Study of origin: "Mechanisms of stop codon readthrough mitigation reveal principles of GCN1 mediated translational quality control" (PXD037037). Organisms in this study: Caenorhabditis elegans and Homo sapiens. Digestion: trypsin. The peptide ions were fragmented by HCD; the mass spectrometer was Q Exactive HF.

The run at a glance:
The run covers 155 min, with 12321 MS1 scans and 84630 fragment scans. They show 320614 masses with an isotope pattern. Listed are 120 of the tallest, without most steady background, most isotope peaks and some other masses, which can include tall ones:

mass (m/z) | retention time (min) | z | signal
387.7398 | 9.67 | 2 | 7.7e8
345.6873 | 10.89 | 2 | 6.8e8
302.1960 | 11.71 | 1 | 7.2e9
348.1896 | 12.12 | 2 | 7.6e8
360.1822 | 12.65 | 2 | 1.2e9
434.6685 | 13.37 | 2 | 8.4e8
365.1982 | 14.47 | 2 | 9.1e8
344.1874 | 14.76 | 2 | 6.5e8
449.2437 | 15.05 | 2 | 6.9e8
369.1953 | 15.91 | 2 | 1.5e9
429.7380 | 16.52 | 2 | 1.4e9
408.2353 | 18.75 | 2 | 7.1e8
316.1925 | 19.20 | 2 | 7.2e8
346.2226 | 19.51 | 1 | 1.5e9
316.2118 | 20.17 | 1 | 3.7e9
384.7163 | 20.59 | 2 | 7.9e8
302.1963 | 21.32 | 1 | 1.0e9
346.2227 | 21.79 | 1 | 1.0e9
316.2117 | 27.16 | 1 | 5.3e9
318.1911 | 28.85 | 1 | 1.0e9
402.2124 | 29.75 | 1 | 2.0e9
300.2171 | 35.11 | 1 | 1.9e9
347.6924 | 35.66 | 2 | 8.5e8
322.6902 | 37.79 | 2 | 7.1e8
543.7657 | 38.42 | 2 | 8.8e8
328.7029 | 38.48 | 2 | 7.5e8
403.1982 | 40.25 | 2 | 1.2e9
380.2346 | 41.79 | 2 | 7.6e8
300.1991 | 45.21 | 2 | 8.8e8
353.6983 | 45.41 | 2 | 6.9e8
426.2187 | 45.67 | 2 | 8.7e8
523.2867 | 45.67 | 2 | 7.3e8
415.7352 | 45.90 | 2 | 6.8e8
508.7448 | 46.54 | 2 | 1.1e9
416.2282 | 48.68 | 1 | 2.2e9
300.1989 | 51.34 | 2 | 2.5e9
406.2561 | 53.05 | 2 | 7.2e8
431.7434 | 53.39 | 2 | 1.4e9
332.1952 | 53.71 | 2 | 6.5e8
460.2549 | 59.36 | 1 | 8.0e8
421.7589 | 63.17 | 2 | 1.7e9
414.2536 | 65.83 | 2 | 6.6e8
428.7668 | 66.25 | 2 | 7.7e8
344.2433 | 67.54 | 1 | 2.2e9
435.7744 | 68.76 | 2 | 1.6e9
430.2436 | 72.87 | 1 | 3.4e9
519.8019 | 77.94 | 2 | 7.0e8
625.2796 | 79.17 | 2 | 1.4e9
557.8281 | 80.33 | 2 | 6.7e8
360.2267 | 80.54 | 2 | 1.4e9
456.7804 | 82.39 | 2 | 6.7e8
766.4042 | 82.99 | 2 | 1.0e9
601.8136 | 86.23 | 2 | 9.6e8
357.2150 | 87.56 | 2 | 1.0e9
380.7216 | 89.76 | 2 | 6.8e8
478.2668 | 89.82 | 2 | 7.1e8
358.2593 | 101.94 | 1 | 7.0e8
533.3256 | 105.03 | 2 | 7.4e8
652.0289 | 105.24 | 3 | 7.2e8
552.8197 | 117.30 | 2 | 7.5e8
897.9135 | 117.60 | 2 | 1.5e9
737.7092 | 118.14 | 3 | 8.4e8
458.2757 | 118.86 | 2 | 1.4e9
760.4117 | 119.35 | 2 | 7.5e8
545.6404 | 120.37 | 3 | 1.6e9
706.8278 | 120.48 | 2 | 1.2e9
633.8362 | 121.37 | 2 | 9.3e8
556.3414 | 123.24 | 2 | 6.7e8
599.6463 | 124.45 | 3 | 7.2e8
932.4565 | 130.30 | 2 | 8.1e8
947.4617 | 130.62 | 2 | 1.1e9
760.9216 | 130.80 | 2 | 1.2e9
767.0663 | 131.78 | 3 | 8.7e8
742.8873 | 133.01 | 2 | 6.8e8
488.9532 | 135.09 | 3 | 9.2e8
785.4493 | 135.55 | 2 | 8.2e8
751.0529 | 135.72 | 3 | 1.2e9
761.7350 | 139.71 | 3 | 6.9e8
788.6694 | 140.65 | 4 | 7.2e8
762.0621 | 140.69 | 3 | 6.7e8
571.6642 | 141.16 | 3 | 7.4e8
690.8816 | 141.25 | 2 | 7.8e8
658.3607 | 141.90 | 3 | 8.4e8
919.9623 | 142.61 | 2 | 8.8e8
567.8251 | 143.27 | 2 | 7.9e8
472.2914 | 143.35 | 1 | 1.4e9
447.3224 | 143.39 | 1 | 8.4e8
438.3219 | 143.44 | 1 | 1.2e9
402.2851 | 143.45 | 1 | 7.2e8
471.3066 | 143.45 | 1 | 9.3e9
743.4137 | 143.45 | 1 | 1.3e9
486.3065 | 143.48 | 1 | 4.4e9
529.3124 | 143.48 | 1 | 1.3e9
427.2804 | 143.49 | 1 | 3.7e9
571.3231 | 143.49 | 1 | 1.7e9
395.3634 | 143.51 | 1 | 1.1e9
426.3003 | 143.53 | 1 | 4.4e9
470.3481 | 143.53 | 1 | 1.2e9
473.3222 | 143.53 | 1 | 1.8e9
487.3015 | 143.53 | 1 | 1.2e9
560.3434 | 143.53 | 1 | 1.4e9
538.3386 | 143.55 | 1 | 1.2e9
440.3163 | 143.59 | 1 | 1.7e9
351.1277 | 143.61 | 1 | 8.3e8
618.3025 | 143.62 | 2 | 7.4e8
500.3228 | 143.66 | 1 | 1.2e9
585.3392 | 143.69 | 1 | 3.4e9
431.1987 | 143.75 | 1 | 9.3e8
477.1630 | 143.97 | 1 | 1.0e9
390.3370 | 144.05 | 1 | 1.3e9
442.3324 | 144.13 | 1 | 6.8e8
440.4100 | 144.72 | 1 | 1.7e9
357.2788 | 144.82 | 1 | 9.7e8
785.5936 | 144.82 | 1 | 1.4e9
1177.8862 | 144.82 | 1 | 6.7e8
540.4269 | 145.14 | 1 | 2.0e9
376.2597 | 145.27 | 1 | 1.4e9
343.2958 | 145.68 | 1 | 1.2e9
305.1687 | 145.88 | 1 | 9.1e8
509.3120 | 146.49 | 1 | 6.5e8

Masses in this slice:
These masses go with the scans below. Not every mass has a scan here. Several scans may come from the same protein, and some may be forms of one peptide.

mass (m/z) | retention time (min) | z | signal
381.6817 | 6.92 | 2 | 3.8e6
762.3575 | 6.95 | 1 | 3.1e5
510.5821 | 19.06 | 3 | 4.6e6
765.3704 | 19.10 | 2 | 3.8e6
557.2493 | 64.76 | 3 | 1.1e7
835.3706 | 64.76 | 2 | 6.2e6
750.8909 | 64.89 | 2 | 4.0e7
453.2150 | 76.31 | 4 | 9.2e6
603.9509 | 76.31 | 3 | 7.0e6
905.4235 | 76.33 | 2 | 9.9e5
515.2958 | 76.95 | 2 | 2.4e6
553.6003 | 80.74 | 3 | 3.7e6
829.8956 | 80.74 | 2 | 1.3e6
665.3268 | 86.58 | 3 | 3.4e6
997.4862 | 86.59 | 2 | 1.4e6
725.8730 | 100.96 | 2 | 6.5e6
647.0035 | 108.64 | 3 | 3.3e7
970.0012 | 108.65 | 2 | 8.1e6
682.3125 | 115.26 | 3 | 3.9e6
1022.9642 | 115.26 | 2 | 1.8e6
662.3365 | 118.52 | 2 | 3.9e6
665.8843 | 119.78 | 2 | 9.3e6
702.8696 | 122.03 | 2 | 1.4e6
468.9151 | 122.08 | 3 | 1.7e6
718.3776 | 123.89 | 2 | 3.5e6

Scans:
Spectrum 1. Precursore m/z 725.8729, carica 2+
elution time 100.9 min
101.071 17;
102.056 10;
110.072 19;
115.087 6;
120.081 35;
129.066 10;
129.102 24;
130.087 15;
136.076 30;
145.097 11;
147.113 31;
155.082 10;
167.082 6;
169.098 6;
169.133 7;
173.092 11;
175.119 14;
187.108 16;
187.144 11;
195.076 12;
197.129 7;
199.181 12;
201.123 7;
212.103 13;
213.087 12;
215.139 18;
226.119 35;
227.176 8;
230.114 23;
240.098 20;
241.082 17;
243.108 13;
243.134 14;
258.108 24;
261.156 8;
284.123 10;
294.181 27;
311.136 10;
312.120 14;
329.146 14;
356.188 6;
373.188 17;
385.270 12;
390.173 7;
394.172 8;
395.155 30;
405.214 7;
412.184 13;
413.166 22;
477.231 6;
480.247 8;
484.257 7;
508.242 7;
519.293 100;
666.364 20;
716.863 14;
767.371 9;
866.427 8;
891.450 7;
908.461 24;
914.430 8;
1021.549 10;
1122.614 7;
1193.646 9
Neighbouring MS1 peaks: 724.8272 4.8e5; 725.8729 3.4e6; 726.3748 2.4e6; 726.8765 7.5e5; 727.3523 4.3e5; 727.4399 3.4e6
Annotated peaks:
a1: 101.071
imm E: 102.056
imm F: 120.081
y1-H2O: 129.102
y1-NH3: 130.087
int. AT-CO: 145.097
y1: 147.113
int. AT-H2O: 155.082
int. AT: 173.092
int. TI-CO: 187.144
int. TI-H2O: 197.129
int. TI: 215.139
int. PQ: 226.119
a2: 230.114
b2-H2O: 240.098
b2-NH3: 241.082
int. NQ: 243.108
b2: 258.108
y2: 294.181
b3-H2O: 311.136
b3-NH3: 312.120
b3: 329.146
int. QFP: 373.188
y3-NH3: 405.214
b4-H2O: 412.184
b4-NH3: 413.166
y4: 519.293
y5: 666.364
parent-H2O++: 716.863
b7-H2O: 767.371
y7-NH3: 891.450
y7: 908.461
b8-H2O: 914.430
y8: 1021.549
y10: 1193.646
Sequence: QEATINQFPQFK
Estimated probability: 0.99
Runners-up: none in contention
From: Epoxide hydrolase (CELE_W01A11.1, Q23068)

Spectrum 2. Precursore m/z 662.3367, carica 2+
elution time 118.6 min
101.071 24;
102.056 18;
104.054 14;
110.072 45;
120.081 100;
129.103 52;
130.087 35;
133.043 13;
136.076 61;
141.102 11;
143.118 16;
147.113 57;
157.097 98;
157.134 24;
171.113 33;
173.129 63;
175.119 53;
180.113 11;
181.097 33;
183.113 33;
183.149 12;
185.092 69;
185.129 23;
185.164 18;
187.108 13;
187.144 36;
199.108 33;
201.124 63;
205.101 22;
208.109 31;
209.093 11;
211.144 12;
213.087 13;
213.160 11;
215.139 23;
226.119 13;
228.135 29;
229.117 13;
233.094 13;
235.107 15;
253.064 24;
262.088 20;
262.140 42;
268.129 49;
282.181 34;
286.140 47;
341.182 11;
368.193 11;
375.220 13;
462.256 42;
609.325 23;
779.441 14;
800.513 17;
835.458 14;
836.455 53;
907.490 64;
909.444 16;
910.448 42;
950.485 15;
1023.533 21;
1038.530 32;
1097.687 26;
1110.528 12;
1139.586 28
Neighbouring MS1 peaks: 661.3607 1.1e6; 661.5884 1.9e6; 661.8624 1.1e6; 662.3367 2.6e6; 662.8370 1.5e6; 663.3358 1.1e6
Annotated peaks:
imm M: 104.054
imm F: 120.081
y1-H2O: 129.103
y1-NH3: 130.087
int. GL-CO: 143.118
y1: 147.113
a2: 157.097
int. GL: 171.113
int. SI-CO: 173.129
int. PT-H2O: 181.097
int. SI-H2O: 183.113
b2: 185.092
int. PT: 199.108
int. SI: 201.124
int. TM-CO: 205.101
int. GGL: 228.135
int. ID: 229.117
int. TM: 233.094
int. FS: 235.107
y2: 262.140
b3-H2O: 268.129
b3: 286.140
y3: 375.220
y4: 462.256
y5: 609.325
y8: 836.455
y9: 907.490
y10: 1038.530
y11: 1139.586
Sequence: SPTMAGGLFSIDK
Estimated probability: 0.99
Runners-up: none in contention
From: Polypeptide N-acetylgalactosaminyltransferase 5 (gly-5, Q95ZJ1)

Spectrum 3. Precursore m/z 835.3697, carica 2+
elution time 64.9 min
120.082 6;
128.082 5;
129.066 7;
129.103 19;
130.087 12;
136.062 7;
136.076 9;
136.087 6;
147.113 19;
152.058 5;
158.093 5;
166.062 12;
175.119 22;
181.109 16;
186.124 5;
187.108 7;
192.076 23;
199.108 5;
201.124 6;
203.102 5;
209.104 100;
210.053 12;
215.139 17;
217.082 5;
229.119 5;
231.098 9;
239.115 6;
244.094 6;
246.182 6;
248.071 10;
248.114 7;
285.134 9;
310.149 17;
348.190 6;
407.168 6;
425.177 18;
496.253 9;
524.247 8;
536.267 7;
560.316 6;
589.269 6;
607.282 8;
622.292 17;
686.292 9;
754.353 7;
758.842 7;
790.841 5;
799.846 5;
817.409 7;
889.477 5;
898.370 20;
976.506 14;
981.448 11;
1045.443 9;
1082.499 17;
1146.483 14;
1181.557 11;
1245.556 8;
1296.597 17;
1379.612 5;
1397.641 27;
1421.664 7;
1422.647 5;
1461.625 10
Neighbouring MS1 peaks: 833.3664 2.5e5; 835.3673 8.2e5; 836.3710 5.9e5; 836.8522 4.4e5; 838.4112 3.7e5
Annotated peaks:
imm F: 120.082
imm Y: 136.076
y1-NH3: 158.093
y1: 175.119
a2: 181.109
int. VT: 201.124
b2: 209.104
int. TD: 217.082
int. HT: 239.115
b3: 310.149
int. VTF: 348.190
b4-H2O: 407.168
b4: 425.177
a5: 496.253
b5: 524.247
b6-H2O: 607.282
y5-CH4SO: 622.292
y5: 686.292
b7-H2O: 754.353
y13-H2O++: 790.841
y13++: 799.846
y7: 898.370
y8-CH4SO: 981.448
y8: 1045.443
y9: 1146.483
y10-CH4SO: 1181.557
y10: 1245.556
y12: 1461.625
Sequence: AHTDVTFPDM[Oxidation]SNYR
Estimated probability: 0.98
Runners-up: none in contention
From: Cytochrome b-c1 complex subunit Rieske, mitochondrial (isp-1, O44512)

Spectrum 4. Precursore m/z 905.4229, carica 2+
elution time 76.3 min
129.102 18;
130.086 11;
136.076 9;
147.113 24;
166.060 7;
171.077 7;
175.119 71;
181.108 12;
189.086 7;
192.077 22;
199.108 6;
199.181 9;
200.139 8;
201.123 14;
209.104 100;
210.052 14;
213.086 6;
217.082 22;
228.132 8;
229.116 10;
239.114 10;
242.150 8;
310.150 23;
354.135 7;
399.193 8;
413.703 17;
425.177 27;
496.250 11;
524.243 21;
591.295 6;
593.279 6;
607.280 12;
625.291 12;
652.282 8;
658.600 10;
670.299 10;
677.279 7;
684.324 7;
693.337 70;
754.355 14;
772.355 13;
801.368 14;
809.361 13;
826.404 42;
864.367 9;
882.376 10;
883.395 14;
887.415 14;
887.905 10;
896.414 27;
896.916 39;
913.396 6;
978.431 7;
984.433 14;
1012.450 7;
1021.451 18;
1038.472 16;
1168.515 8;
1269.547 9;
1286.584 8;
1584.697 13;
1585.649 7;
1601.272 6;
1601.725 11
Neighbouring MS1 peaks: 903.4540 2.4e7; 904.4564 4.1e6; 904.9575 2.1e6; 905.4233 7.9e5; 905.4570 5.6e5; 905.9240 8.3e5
Relative to scan 3, the neutral mass is about 140.11 Da heavier. Recurring here: scan 3's b2, b3, b4, b5 and y1. Shifted by that mass: that scan's y5 to 826.404 (y6 here), y7 to 1038.472 (y8 here), y9 to 1286.584 (y10 here), y12 to 1601.725 (y13 here).
Annotated peaks:
imm Y: 136.076
y1: 175.119
a2: 181.108
int. TD-CO: 189.086
int. VT: 201.123
b2: 209.104
int. PD: 213.086
int. TD: 217.082
int. HT: 239.114
b3: 310.150
b4: 425.177
a5: 496.250
b5: 524.243
y4-NH3: 591.295
y9++: 593.279
b6-H2O: 607.280
b6: 625.291
y11-H2O++: 684.324
y11++: 693.337
b7-H2O: 754.355
b7: 772.355
y13++: 801.368
y6-NH3: 809.361
y6: 826.404
parent-H2O++: 896.414
parent-NH3++: 896.916
b9: 984.433
y8-NH3: 1021.451
y8: 1038.472
y9-NH3: 1168.515
y10-NH3: 1269.547
y10: 1286.584
y13-NH3: 1584.697
y13: 1601.725
Sequence: AHTDVTFPDMSNYRR
Estimated probability: 0.99
Runners-up: none in contention
From: Cytochrome b-c1 complex subunit Rieske, mitochondrial (isp-1, O44512)

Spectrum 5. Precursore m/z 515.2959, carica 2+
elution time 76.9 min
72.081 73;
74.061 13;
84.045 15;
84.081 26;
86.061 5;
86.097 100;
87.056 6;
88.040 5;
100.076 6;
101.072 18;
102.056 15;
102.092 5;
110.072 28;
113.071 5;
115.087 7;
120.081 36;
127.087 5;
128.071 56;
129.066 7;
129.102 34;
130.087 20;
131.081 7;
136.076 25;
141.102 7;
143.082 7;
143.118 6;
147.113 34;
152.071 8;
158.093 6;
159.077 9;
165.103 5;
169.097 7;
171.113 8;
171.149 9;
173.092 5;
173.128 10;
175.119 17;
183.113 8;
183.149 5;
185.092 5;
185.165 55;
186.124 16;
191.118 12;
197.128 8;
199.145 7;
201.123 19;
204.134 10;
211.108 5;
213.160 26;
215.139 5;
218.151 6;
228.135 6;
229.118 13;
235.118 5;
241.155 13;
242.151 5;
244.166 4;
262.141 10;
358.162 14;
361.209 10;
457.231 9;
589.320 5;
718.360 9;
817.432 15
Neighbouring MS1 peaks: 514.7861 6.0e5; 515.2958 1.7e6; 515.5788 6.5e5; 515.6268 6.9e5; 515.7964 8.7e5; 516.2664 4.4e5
Annotated peaks:
imm V: 72.081
imm E-H2O: 84.045
imm K-NH3: 84.081
imm L/I: 86.097
imm D: 88.040
imm E: 102.056
y1-H2O: 129.102
y1-NH3: 130.087
y1: 147.113
a2: 185.165
b2: 213.160
y2: 262.141
int. VEE: 358.162
y3: 361.209
int. VEEV: 457.231
y5: 589.320
y6: 718.360
y7: 817.432
Sequence: VLVEEVVDK
Estimated probability: 0.99
Runners-up: none in contention
From: Small ribosomal subunit protein uS17m (mrps-17, Q11189)

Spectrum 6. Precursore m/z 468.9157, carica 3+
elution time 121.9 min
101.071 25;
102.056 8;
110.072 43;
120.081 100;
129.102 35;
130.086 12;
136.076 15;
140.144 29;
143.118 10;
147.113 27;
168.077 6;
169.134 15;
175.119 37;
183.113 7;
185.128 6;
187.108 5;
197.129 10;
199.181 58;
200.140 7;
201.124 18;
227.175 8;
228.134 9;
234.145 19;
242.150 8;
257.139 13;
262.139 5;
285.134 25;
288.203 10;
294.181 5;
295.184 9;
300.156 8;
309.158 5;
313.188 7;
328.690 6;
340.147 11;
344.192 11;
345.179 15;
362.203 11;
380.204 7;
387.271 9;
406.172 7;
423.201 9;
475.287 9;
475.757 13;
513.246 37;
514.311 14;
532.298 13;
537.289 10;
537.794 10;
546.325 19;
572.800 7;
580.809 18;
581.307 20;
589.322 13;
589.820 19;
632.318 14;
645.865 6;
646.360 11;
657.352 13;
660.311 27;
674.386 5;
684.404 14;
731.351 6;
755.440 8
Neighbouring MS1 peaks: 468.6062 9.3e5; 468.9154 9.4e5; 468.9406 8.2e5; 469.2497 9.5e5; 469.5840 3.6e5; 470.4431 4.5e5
Annotated peaks:
imm Q: 101.071
imm H: 110.072
imm F: 120.081
y1-H2O: 129.102
y1-NH3: 130.086
y1: 147.113
int. AL: 185.128
y2: 234.145
int. LQ: 242.150
a2: 257.139
b2: 285.134
int. QAL: 313.188
y6-H2O++: 328.690
y3-H2O: 344.192
y3-NH3: 345.179
y3: 362.203
b3-H2O: 380.204
y4: 475.287
b4: 513.246
y5: 546.325
a5: 632.318
y6-NH3: 657.352
b5: 660.311
y6: 674.386
b6: 731.351
Sequence: HFLDFAQALQSK
Estimated probability: 0.99
Runners-up: none in contention
From: Choline/carnitine acyltransferase domain-containing protein (B0395.3, Q17499)

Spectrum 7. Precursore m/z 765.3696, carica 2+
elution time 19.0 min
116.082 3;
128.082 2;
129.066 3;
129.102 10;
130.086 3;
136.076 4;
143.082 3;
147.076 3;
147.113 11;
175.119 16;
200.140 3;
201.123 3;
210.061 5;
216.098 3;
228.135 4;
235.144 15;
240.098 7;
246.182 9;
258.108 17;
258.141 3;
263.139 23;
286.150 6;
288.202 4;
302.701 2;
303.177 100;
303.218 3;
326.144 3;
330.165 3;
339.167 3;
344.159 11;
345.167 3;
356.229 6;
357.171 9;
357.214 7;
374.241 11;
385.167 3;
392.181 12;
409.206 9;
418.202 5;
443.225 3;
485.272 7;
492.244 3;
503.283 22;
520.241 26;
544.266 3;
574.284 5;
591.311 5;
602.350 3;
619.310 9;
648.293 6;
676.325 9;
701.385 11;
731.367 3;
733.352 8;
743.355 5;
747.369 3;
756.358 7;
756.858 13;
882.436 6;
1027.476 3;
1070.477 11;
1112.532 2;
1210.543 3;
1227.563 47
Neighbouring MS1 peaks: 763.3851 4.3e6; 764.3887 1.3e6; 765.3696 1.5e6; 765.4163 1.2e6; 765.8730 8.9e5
Annotated peaks:
y1: 175.119
int. QV-CO: 200.140
b2: 216.098
int. QV: 228.135
y2-NH3: 286.150
y2: 303.177
b3-H2O: 326.144
b3: 344.159
y3: 418.202
b4: 443.225
b9++: 492.244
y9++: 544.266
y5: 648.293
parent-H2O++: 756.358
parent-NH3++: 756.858
b8: 882.436
y9-NH3: 1070.477
b10: 1112.532
b11-NH3: 1210.543
b11: 1227.563
Sequence: NTQVPARDTEDQR
Estimated probability: 0.99
Runners-up: none in contention
From: Cytochrome b-c1 complex subunit Rieske, mitochondrial (isp-1, O44512)

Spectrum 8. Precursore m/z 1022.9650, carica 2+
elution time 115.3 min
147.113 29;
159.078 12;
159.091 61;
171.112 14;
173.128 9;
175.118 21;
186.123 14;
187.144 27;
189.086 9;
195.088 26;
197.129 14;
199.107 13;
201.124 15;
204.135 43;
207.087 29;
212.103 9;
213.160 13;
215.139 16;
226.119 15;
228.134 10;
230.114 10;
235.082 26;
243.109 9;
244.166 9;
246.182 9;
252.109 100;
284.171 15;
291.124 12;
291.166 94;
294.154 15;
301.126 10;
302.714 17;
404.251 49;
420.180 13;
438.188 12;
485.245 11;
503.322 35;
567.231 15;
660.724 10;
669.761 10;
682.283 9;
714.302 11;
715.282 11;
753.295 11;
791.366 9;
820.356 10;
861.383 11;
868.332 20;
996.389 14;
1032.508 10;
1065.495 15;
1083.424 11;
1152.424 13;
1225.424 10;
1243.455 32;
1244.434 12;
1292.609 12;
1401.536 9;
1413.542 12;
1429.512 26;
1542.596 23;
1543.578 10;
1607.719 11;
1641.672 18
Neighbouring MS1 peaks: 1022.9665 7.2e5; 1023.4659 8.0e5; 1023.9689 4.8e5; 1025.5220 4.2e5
Annotated peaks:
y1: 147.113
imm W: 159.091
int. IS-CO: 173.128
y2-H2O: 186.123
int. IS: 201.124
y2: 204.135
int. IV: 213.160
b2-NH3: 235.082
b2: 252.109
y3: 291.166
y4: 404.251
b3-H2O: 420.180
b3: 438.188
y5: 503.322
b4: 567.231
b6: 753.295
b7: 868.332
b8: 996.389
y9-NH3: 1032.508
b9: 1083.424
b10-H2O: 1225.424
b10: 1243.455
y11: 1292.609
a11: 1401.536
b11: 1429.512
b12: 1542.596
y14: 1607.719
b13: 1641.672
Sequence: HNWEDADQSC[Carbamidomethyl]WIVISGK
Estimated probability: 0.99
Runners-up: none in contention
From: Cytochrome b5 heme-binding domain-containing protein (cytb-5.2, O01816)

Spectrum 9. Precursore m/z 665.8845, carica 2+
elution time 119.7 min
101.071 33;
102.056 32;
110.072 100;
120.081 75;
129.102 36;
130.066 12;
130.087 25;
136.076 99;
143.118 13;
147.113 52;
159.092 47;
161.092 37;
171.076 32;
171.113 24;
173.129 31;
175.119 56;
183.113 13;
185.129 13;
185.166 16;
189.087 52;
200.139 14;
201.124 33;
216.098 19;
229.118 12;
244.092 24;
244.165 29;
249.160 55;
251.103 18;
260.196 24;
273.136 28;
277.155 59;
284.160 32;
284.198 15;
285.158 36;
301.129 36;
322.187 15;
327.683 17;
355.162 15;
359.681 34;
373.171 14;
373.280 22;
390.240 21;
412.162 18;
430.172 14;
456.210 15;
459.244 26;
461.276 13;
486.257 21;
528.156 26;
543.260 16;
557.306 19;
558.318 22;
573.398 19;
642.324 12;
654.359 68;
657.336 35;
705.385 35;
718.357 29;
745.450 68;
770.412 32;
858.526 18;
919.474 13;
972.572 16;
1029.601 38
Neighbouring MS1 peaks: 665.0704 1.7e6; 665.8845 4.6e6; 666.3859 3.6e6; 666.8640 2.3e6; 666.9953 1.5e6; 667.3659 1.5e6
Annotated peaks:
y1-H2O: 129.102
y1-NH3: 130.087
y1: 147.113
a2: 161.092
b2-H2O: 171.076
b2: 189.087
y2: 260.196
b3-H2O: 284.160
int. LGN: 285.158
int. GDTV: 373.171
y3: 373.280
b5-NH3: 456.210
y5: 573.398
y7: 745.450
y8: 858.526
y9: 972.572
y10: 1029.601
Sequence: TSLGNIGDTVLIK
Estimated probability: 0.99
Runners-up: none in contention
From: Small ribosomal subunit protein uS17m (mrps-17, Q11189)

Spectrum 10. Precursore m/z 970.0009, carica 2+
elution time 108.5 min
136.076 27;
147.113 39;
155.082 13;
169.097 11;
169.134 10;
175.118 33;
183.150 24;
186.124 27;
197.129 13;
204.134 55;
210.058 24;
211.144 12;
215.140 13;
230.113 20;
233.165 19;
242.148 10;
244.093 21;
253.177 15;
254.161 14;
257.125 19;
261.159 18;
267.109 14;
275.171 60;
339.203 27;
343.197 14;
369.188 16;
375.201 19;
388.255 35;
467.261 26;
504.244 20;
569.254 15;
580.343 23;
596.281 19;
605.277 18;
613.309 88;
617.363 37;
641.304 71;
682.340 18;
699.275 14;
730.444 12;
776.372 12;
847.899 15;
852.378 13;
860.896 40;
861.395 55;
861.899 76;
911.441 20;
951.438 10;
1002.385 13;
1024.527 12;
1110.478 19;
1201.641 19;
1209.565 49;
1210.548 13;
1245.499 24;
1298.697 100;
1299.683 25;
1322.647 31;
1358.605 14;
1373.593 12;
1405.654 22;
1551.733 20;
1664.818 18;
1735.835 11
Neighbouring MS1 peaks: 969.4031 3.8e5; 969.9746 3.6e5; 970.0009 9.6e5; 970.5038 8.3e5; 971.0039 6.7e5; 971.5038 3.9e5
Annotated peaks:
y1: 147.113
int. PG: 155.082
y2-H2O: 186.124
int. IT-H2O: 197.129
y2: 204.134
int. IT: 215.140
int. TQ: 230.113
a2: 233.165
int. QL: 242.148
int. NE: 244.093
b2: 261.159
int. EH: 267.109
y3: 275.171
int. ITQ: 343.197
b3: 375.201
y4: 388.255
b4: 504.244
int. PGGEEV: 569.254
b11-H2O++: 596.281
b11++: 605.277
a5: 613.309
y6: 617.363
b5: 641.304
y7: 730.444
b14++: 776.372
b10: 1110.478
y12: 1201.641
b11: 1209.565
y13: 1298.697
b12: 1322.647
b13-H2O: 1405.654
b14: 1551.733
b15: 1664.818
b16: 1735.835
Sequence: FLNEHPGGEEVITQLAGK
Estimated probability: 0.99
Runners-up: none in contention
From: Cytochrome b5 heme-binding domain-containing protein (cytb-5.2, O01816)

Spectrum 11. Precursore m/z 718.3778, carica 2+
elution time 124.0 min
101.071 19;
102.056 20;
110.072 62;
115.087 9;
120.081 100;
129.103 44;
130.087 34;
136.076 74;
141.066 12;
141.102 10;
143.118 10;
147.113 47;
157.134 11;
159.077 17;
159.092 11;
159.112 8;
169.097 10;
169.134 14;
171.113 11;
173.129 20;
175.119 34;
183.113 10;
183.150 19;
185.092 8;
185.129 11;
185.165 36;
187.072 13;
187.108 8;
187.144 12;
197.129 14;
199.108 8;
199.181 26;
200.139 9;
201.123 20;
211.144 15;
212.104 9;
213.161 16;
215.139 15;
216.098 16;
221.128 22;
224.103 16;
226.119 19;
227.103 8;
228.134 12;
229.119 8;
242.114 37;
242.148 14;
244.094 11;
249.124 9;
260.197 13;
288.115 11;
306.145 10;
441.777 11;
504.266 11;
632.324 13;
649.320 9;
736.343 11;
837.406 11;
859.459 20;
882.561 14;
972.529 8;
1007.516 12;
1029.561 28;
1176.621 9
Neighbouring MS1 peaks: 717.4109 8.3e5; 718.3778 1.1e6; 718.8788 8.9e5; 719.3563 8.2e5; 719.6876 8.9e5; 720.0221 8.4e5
Annotated peaks:
imm Q: 101.071
imm E: 102.056
imm F: 120.081
y1-H2O: 129.103
y1-NH3: 130.087
b2-H2O: 141.066
y1: 147.113
b2: 159.077
b3-H2O: 242.114
y2: 260.197
int. TFG: 306.145
y4: 504.266
y5: 632.324
y7: 859.459
y8: 972.529
y9: 1029.561
y10: 1176.621
Sequence: GTTFGINIQDEIK
Estimated probability: 0.99
Runners-up: none in contention
From: Trehalose-phosphatase (gob-1, Q9XTQ5)

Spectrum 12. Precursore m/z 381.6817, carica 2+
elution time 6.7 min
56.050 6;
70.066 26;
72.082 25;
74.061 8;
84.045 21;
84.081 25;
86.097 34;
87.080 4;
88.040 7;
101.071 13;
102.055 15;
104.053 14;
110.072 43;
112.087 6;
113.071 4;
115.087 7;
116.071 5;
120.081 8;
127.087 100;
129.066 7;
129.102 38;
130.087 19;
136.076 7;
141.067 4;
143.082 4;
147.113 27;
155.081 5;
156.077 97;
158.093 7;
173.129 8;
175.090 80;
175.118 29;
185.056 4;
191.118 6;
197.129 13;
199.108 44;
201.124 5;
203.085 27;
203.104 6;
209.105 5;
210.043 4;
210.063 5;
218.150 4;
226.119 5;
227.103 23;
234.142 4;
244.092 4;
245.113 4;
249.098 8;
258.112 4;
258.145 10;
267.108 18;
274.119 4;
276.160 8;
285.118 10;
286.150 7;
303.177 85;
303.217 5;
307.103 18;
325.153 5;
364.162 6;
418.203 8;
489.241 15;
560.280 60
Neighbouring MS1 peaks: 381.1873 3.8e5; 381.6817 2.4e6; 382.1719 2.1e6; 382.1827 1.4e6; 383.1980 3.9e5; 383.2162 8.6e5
Annotated peaks:
imm Q-NH3: 84.045
imm D: 88.040
imm Q: 101.071
imm M: 104.053
imm R-NH3: 112.087
y1-NH3: 158.093
a2: 175.090
y1: 175.118
b2: 203.085
b3: 274.119
y2-NH3: 286.150
y2: 303.177
y3: 418.203
y4: 489.241
y5: 560.280
Sequence: AMAADQR
Estimated probability: 0.99
Runners-up: none in contention
From: Cytochrome b-c1 complex subunit Rieske, mitochondrial (isp-1, O44512)

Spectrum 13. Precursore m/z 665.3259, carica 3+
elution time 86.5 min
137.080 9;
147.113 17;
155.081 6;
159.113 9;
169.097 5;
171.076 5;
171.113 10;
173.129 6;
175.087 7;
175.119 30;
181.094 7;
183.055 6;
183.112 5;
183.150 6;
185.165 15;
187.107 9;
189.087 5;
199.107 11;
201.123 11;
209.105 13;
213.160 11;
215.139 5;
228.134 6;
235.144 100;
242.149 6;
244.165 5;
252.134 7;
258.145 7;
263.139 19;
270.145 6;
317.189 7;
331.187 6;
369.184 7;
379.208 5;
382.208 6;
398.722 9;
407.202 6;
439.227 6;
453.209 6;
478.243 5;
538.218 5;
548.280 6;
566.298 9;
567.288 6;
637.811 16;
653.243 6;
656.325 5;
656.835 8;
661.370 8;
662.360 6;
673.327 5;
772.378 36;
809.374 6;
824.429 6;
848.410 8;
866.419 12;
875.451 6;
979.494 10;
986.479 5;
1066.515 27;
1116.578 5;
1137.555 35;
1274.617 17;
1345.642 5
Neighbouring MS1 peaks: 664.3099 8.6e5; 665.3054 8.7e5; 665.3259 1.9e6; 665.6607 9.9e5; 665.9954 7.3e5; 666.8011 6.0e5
Annotated peaks:
int. VS-CO: 159.113
int. VS-H2O: 169.097
int. ST-H2O: 171.076
int. GL: 171.113
y1: 175.119
int. VS: 187.107
int. ST: 189.087
int. TP: 199.107
int. AH: 209.105
int. LN: 228.134
a2: 235.144
int. PTA-H2O: 252.134
int. SGL: 258.145
b2: 263.139
int. PTA: 270.145
int. PTAH: 407.202
y3: 453.209
int. PTAHA: 478.243
y4-H2O: 548.280
y4: 566.298
y11++: 637.811
y12++: 673.327
y14++: 772.378
y6: 809.374
y16++: 866.419
y8: 979.494
y9: 1066.515
y10: 1137.555
y11: 1274.617
y12: 1345.642
Sequence: YVSTPTAHASGLNELYDR
Estimated probability: 0.99
Runners-up: none in contention
From: Epoxide hydrolase (CELE_W01A11.1, Q23068)

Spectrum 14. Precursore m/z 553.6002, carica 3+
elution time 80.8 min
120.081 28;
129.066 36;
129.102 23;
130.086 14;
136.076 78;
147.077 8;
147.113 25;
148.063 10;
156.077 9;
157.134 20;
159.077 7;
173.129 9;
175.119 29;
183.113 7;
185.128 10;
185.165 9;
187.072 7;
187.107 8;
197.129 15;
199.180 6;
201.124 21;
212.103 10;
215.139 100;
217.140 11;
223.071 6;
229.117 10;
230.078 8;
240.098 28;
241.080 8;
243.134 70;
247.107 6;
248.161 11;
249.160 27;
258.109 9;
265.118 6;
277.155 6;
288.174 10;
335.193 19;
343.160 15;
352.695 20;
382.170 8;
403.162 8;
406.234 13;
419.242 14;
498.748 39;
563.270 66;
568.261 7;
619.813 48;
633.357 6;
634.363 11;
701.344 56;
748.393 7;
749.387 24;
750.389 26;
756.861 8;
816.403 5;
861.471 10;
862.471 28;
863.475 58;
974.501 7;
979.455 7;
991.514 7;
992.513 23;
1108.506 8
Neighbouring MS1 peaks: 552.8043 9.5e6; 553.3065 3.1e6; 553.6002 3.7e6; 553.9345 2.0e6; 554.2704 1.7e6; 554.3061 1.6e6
Annotated peaks:
imm F: 120.081
imm Y: 136.076
y1: 175.119
b2-H2O: 240.098
b2-NH3: 241.080
b2: 258.109
y4++: 288.174
y5++: 352.695
b3-H2O: 403.162
y3: 419.242
y7++: 498.748
y8++: 563.270
y9++: 619.813
y10++: 701.344
y11-NH3++: 756.861
y6-NH3: 816.403
y7-NH3: 979.455
y8-NH3: 1108.506
Sequence: EQYIEYEERPFR
Estimated probability: 0.99
Runners-up: none in contention
From: Uridine and thymidine phosphorylase (upp-1, Q23588)

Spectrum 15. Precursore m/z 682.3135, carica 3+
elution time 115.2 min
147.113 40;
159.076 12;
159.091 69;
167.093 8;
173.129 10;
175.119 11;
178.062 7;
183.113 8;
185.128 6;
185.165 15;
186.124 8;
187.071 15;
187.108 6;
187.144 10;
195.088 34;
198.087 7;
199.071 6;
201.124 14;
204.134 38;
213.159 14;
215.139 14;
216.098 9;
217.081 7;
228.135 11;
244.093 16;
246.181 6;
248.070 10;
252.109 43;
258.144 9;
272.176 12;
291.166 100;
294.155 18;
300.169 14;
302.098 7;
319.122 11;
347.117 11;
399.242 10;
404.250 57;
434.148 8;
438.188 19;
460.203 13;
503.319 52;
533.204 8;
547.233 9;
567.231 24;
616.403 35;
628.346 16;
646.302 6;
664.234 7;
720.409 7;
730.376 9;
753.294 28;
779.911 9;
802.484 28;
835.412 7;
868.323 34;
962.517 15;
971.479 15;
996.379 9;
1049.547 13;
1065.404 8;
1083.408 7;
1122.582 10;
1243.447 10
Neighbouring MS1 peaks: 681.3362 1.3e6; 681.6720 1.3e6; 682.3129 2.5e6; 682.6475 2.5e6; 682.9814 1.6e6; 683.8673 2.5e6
Same neutral mass as scan 8, at another charge and at about the same time. The peaks in common include scan 8's b8, b9, b10, y1, y2, y3, y4 and y5.
Annotated peaks:
y1: 147.113
int. DA-CO: 159.076
imm W: 159.091
int. IS-CO: 173.129
int. IS-H2O: 183.113
int. IV-CO: 185.165
y2-H2O: 186.124
int. DA: 187.071
y2-NH3: 187.108
int. QS-H2O: 198.087
int. IS: 201.124
y2: 204.134
int. IV: 213.159
int. QS: 216.098
int. DQ: 244.093
int. SC[Carbamidomethyl]: 248.070
b2: 252.109
int. ISG: 258.144
int. WI-CO: 272.176
y3: 291.166
int. WI: 300.169
int. DAD: 302.098
int. C[Carbamidomethyl]W-CO: 319.122
int. C[Carbamidomethyl]W: 347.117
int. WIV: 399.242
y4: 404.250
int. SC[Carbamidomethyl]W: 434.148
b3: 438.188
int. C[Carbamidomethyl]WI: 460.203
y5: 503.319
b9-H2O++: 533.204
int. SC[Carbamidomethyl]WI: 547.233
b4: 567.231
y6: 616.403
b6: 753.294
y7: 802.484
b7: 868.323
y8: 962.517
b8: 996.379
y9: 1049.547
b9-H2O: 1065.404
b9: 1083.408
b10: 1243.447
Sequence: HNWEDADQSC[Carbamidomethyl]WIVISGK
Estimated probability: 0.99
Runners-up: none in contention
From: Cytochrome b5 heme-binding domain-containing protein (cytb-5.2, O01816)

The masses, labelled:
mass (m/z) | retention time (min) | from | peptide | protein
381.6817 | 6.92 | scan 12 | AMAADQR | isp-1
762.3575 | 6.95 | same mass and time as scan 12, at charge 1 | AMAADQR | isp-1
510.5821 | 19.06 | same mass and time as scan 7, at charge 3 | NTQVPARDTEDQR | isp-1
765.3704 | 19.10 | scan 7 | NTQVPARDTEDQR | isp-1
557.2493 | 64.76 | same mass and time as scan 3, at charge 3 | AHTDVTFPDM[Oxidation]SNYR | isp-1
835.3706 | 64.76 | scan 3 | AHTDVTFPDM[Oxidation]SNYR | isp-1
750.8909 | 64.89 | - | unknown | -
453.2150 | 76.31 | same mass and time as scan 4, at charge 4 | AHTDVTFPDMSNYRR | isp-1
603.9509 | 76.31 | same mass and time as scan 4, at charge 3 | AHTDVTFPDMSNYRR | isp-1
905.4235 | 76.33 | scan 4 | AHTDVTFPDMSNYRR | isp-1
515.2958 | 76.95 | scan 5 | VLVEEVVDK | mrps-17
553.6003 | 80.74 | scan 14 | EQYIEYEERPFR | upp-1
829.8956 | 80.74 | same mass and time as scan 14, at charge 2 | EQYIEYEERPFR | upp-1
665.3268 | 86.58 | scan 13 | YVSTPTAHASGLNELYDR | Epoxide hydrolase (Q23068)
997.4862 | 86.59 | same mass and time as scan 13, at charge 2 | YVSTPTAHASGLNELYDR | Epoxide hydrolase (Q23068)
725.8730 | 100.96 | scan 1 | QEATINQFPQFK | Epoxide hydrolase (Q23068)
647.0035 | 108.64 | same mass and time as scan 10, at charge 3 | FLNEHPGGEEVITQLAGK | cytb-5.2
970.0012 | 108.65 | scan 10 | FLNEHPGGEEVITQLAGK | cytb-5.2
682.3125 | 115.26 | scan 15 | HNWEDADQSC[Carbamidomethyl]WIVISGK | cytb-5.2
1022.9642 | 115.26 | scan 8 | HNWEDADQSC[Carbamidomethyl]WIVISGK | cytb-5.2
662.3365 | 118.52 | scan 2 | SPTMAGGLFSIDK | gly-5
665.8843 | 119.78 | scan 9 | TSLGNIGDTVLIK | mrps-17
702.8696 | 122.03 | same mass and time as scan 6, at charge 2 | HFLDFAQALQSK | Choline/carnitine acyltransferase domain-containing protein (Q17499)
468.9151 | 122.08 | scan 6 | HFLDFAQALQSK | Choline/carnitine acyltransferase domain-containing protein (Q17499)
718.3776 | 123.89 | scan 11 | GTTFGINIQDEIK | gob-1

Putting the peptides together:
- Scans 1 and 13: 2 peptides of Epoxide hydrolase (CELE_W01A11.1, Q23068). These scans cover residues 109-120 and 391-408 of its 452 residues.
- Scans 3, 4, 7 and 12: 4 peptides of Cytochrome b-c1 complex subunit Rieske, mitochondrial (isp-1, O44512). These scans cover residues 79-93, 98-110 and 142-148 of its 276 residues.
- Scans 5 and 9: 2 peptides of Small ribosomal subunit protein uS17m (mrps-17, Q11189). These scans cover residues 63-75 and 124-132 of its 160 residues.
- Scans 8, 10 and 15: 2 peptides of Cytochrome b5 heme-binding domain-containing protein (cytb-5.2, O01816). These scans cover residues 15-31 and 38-55 of its 141 residues.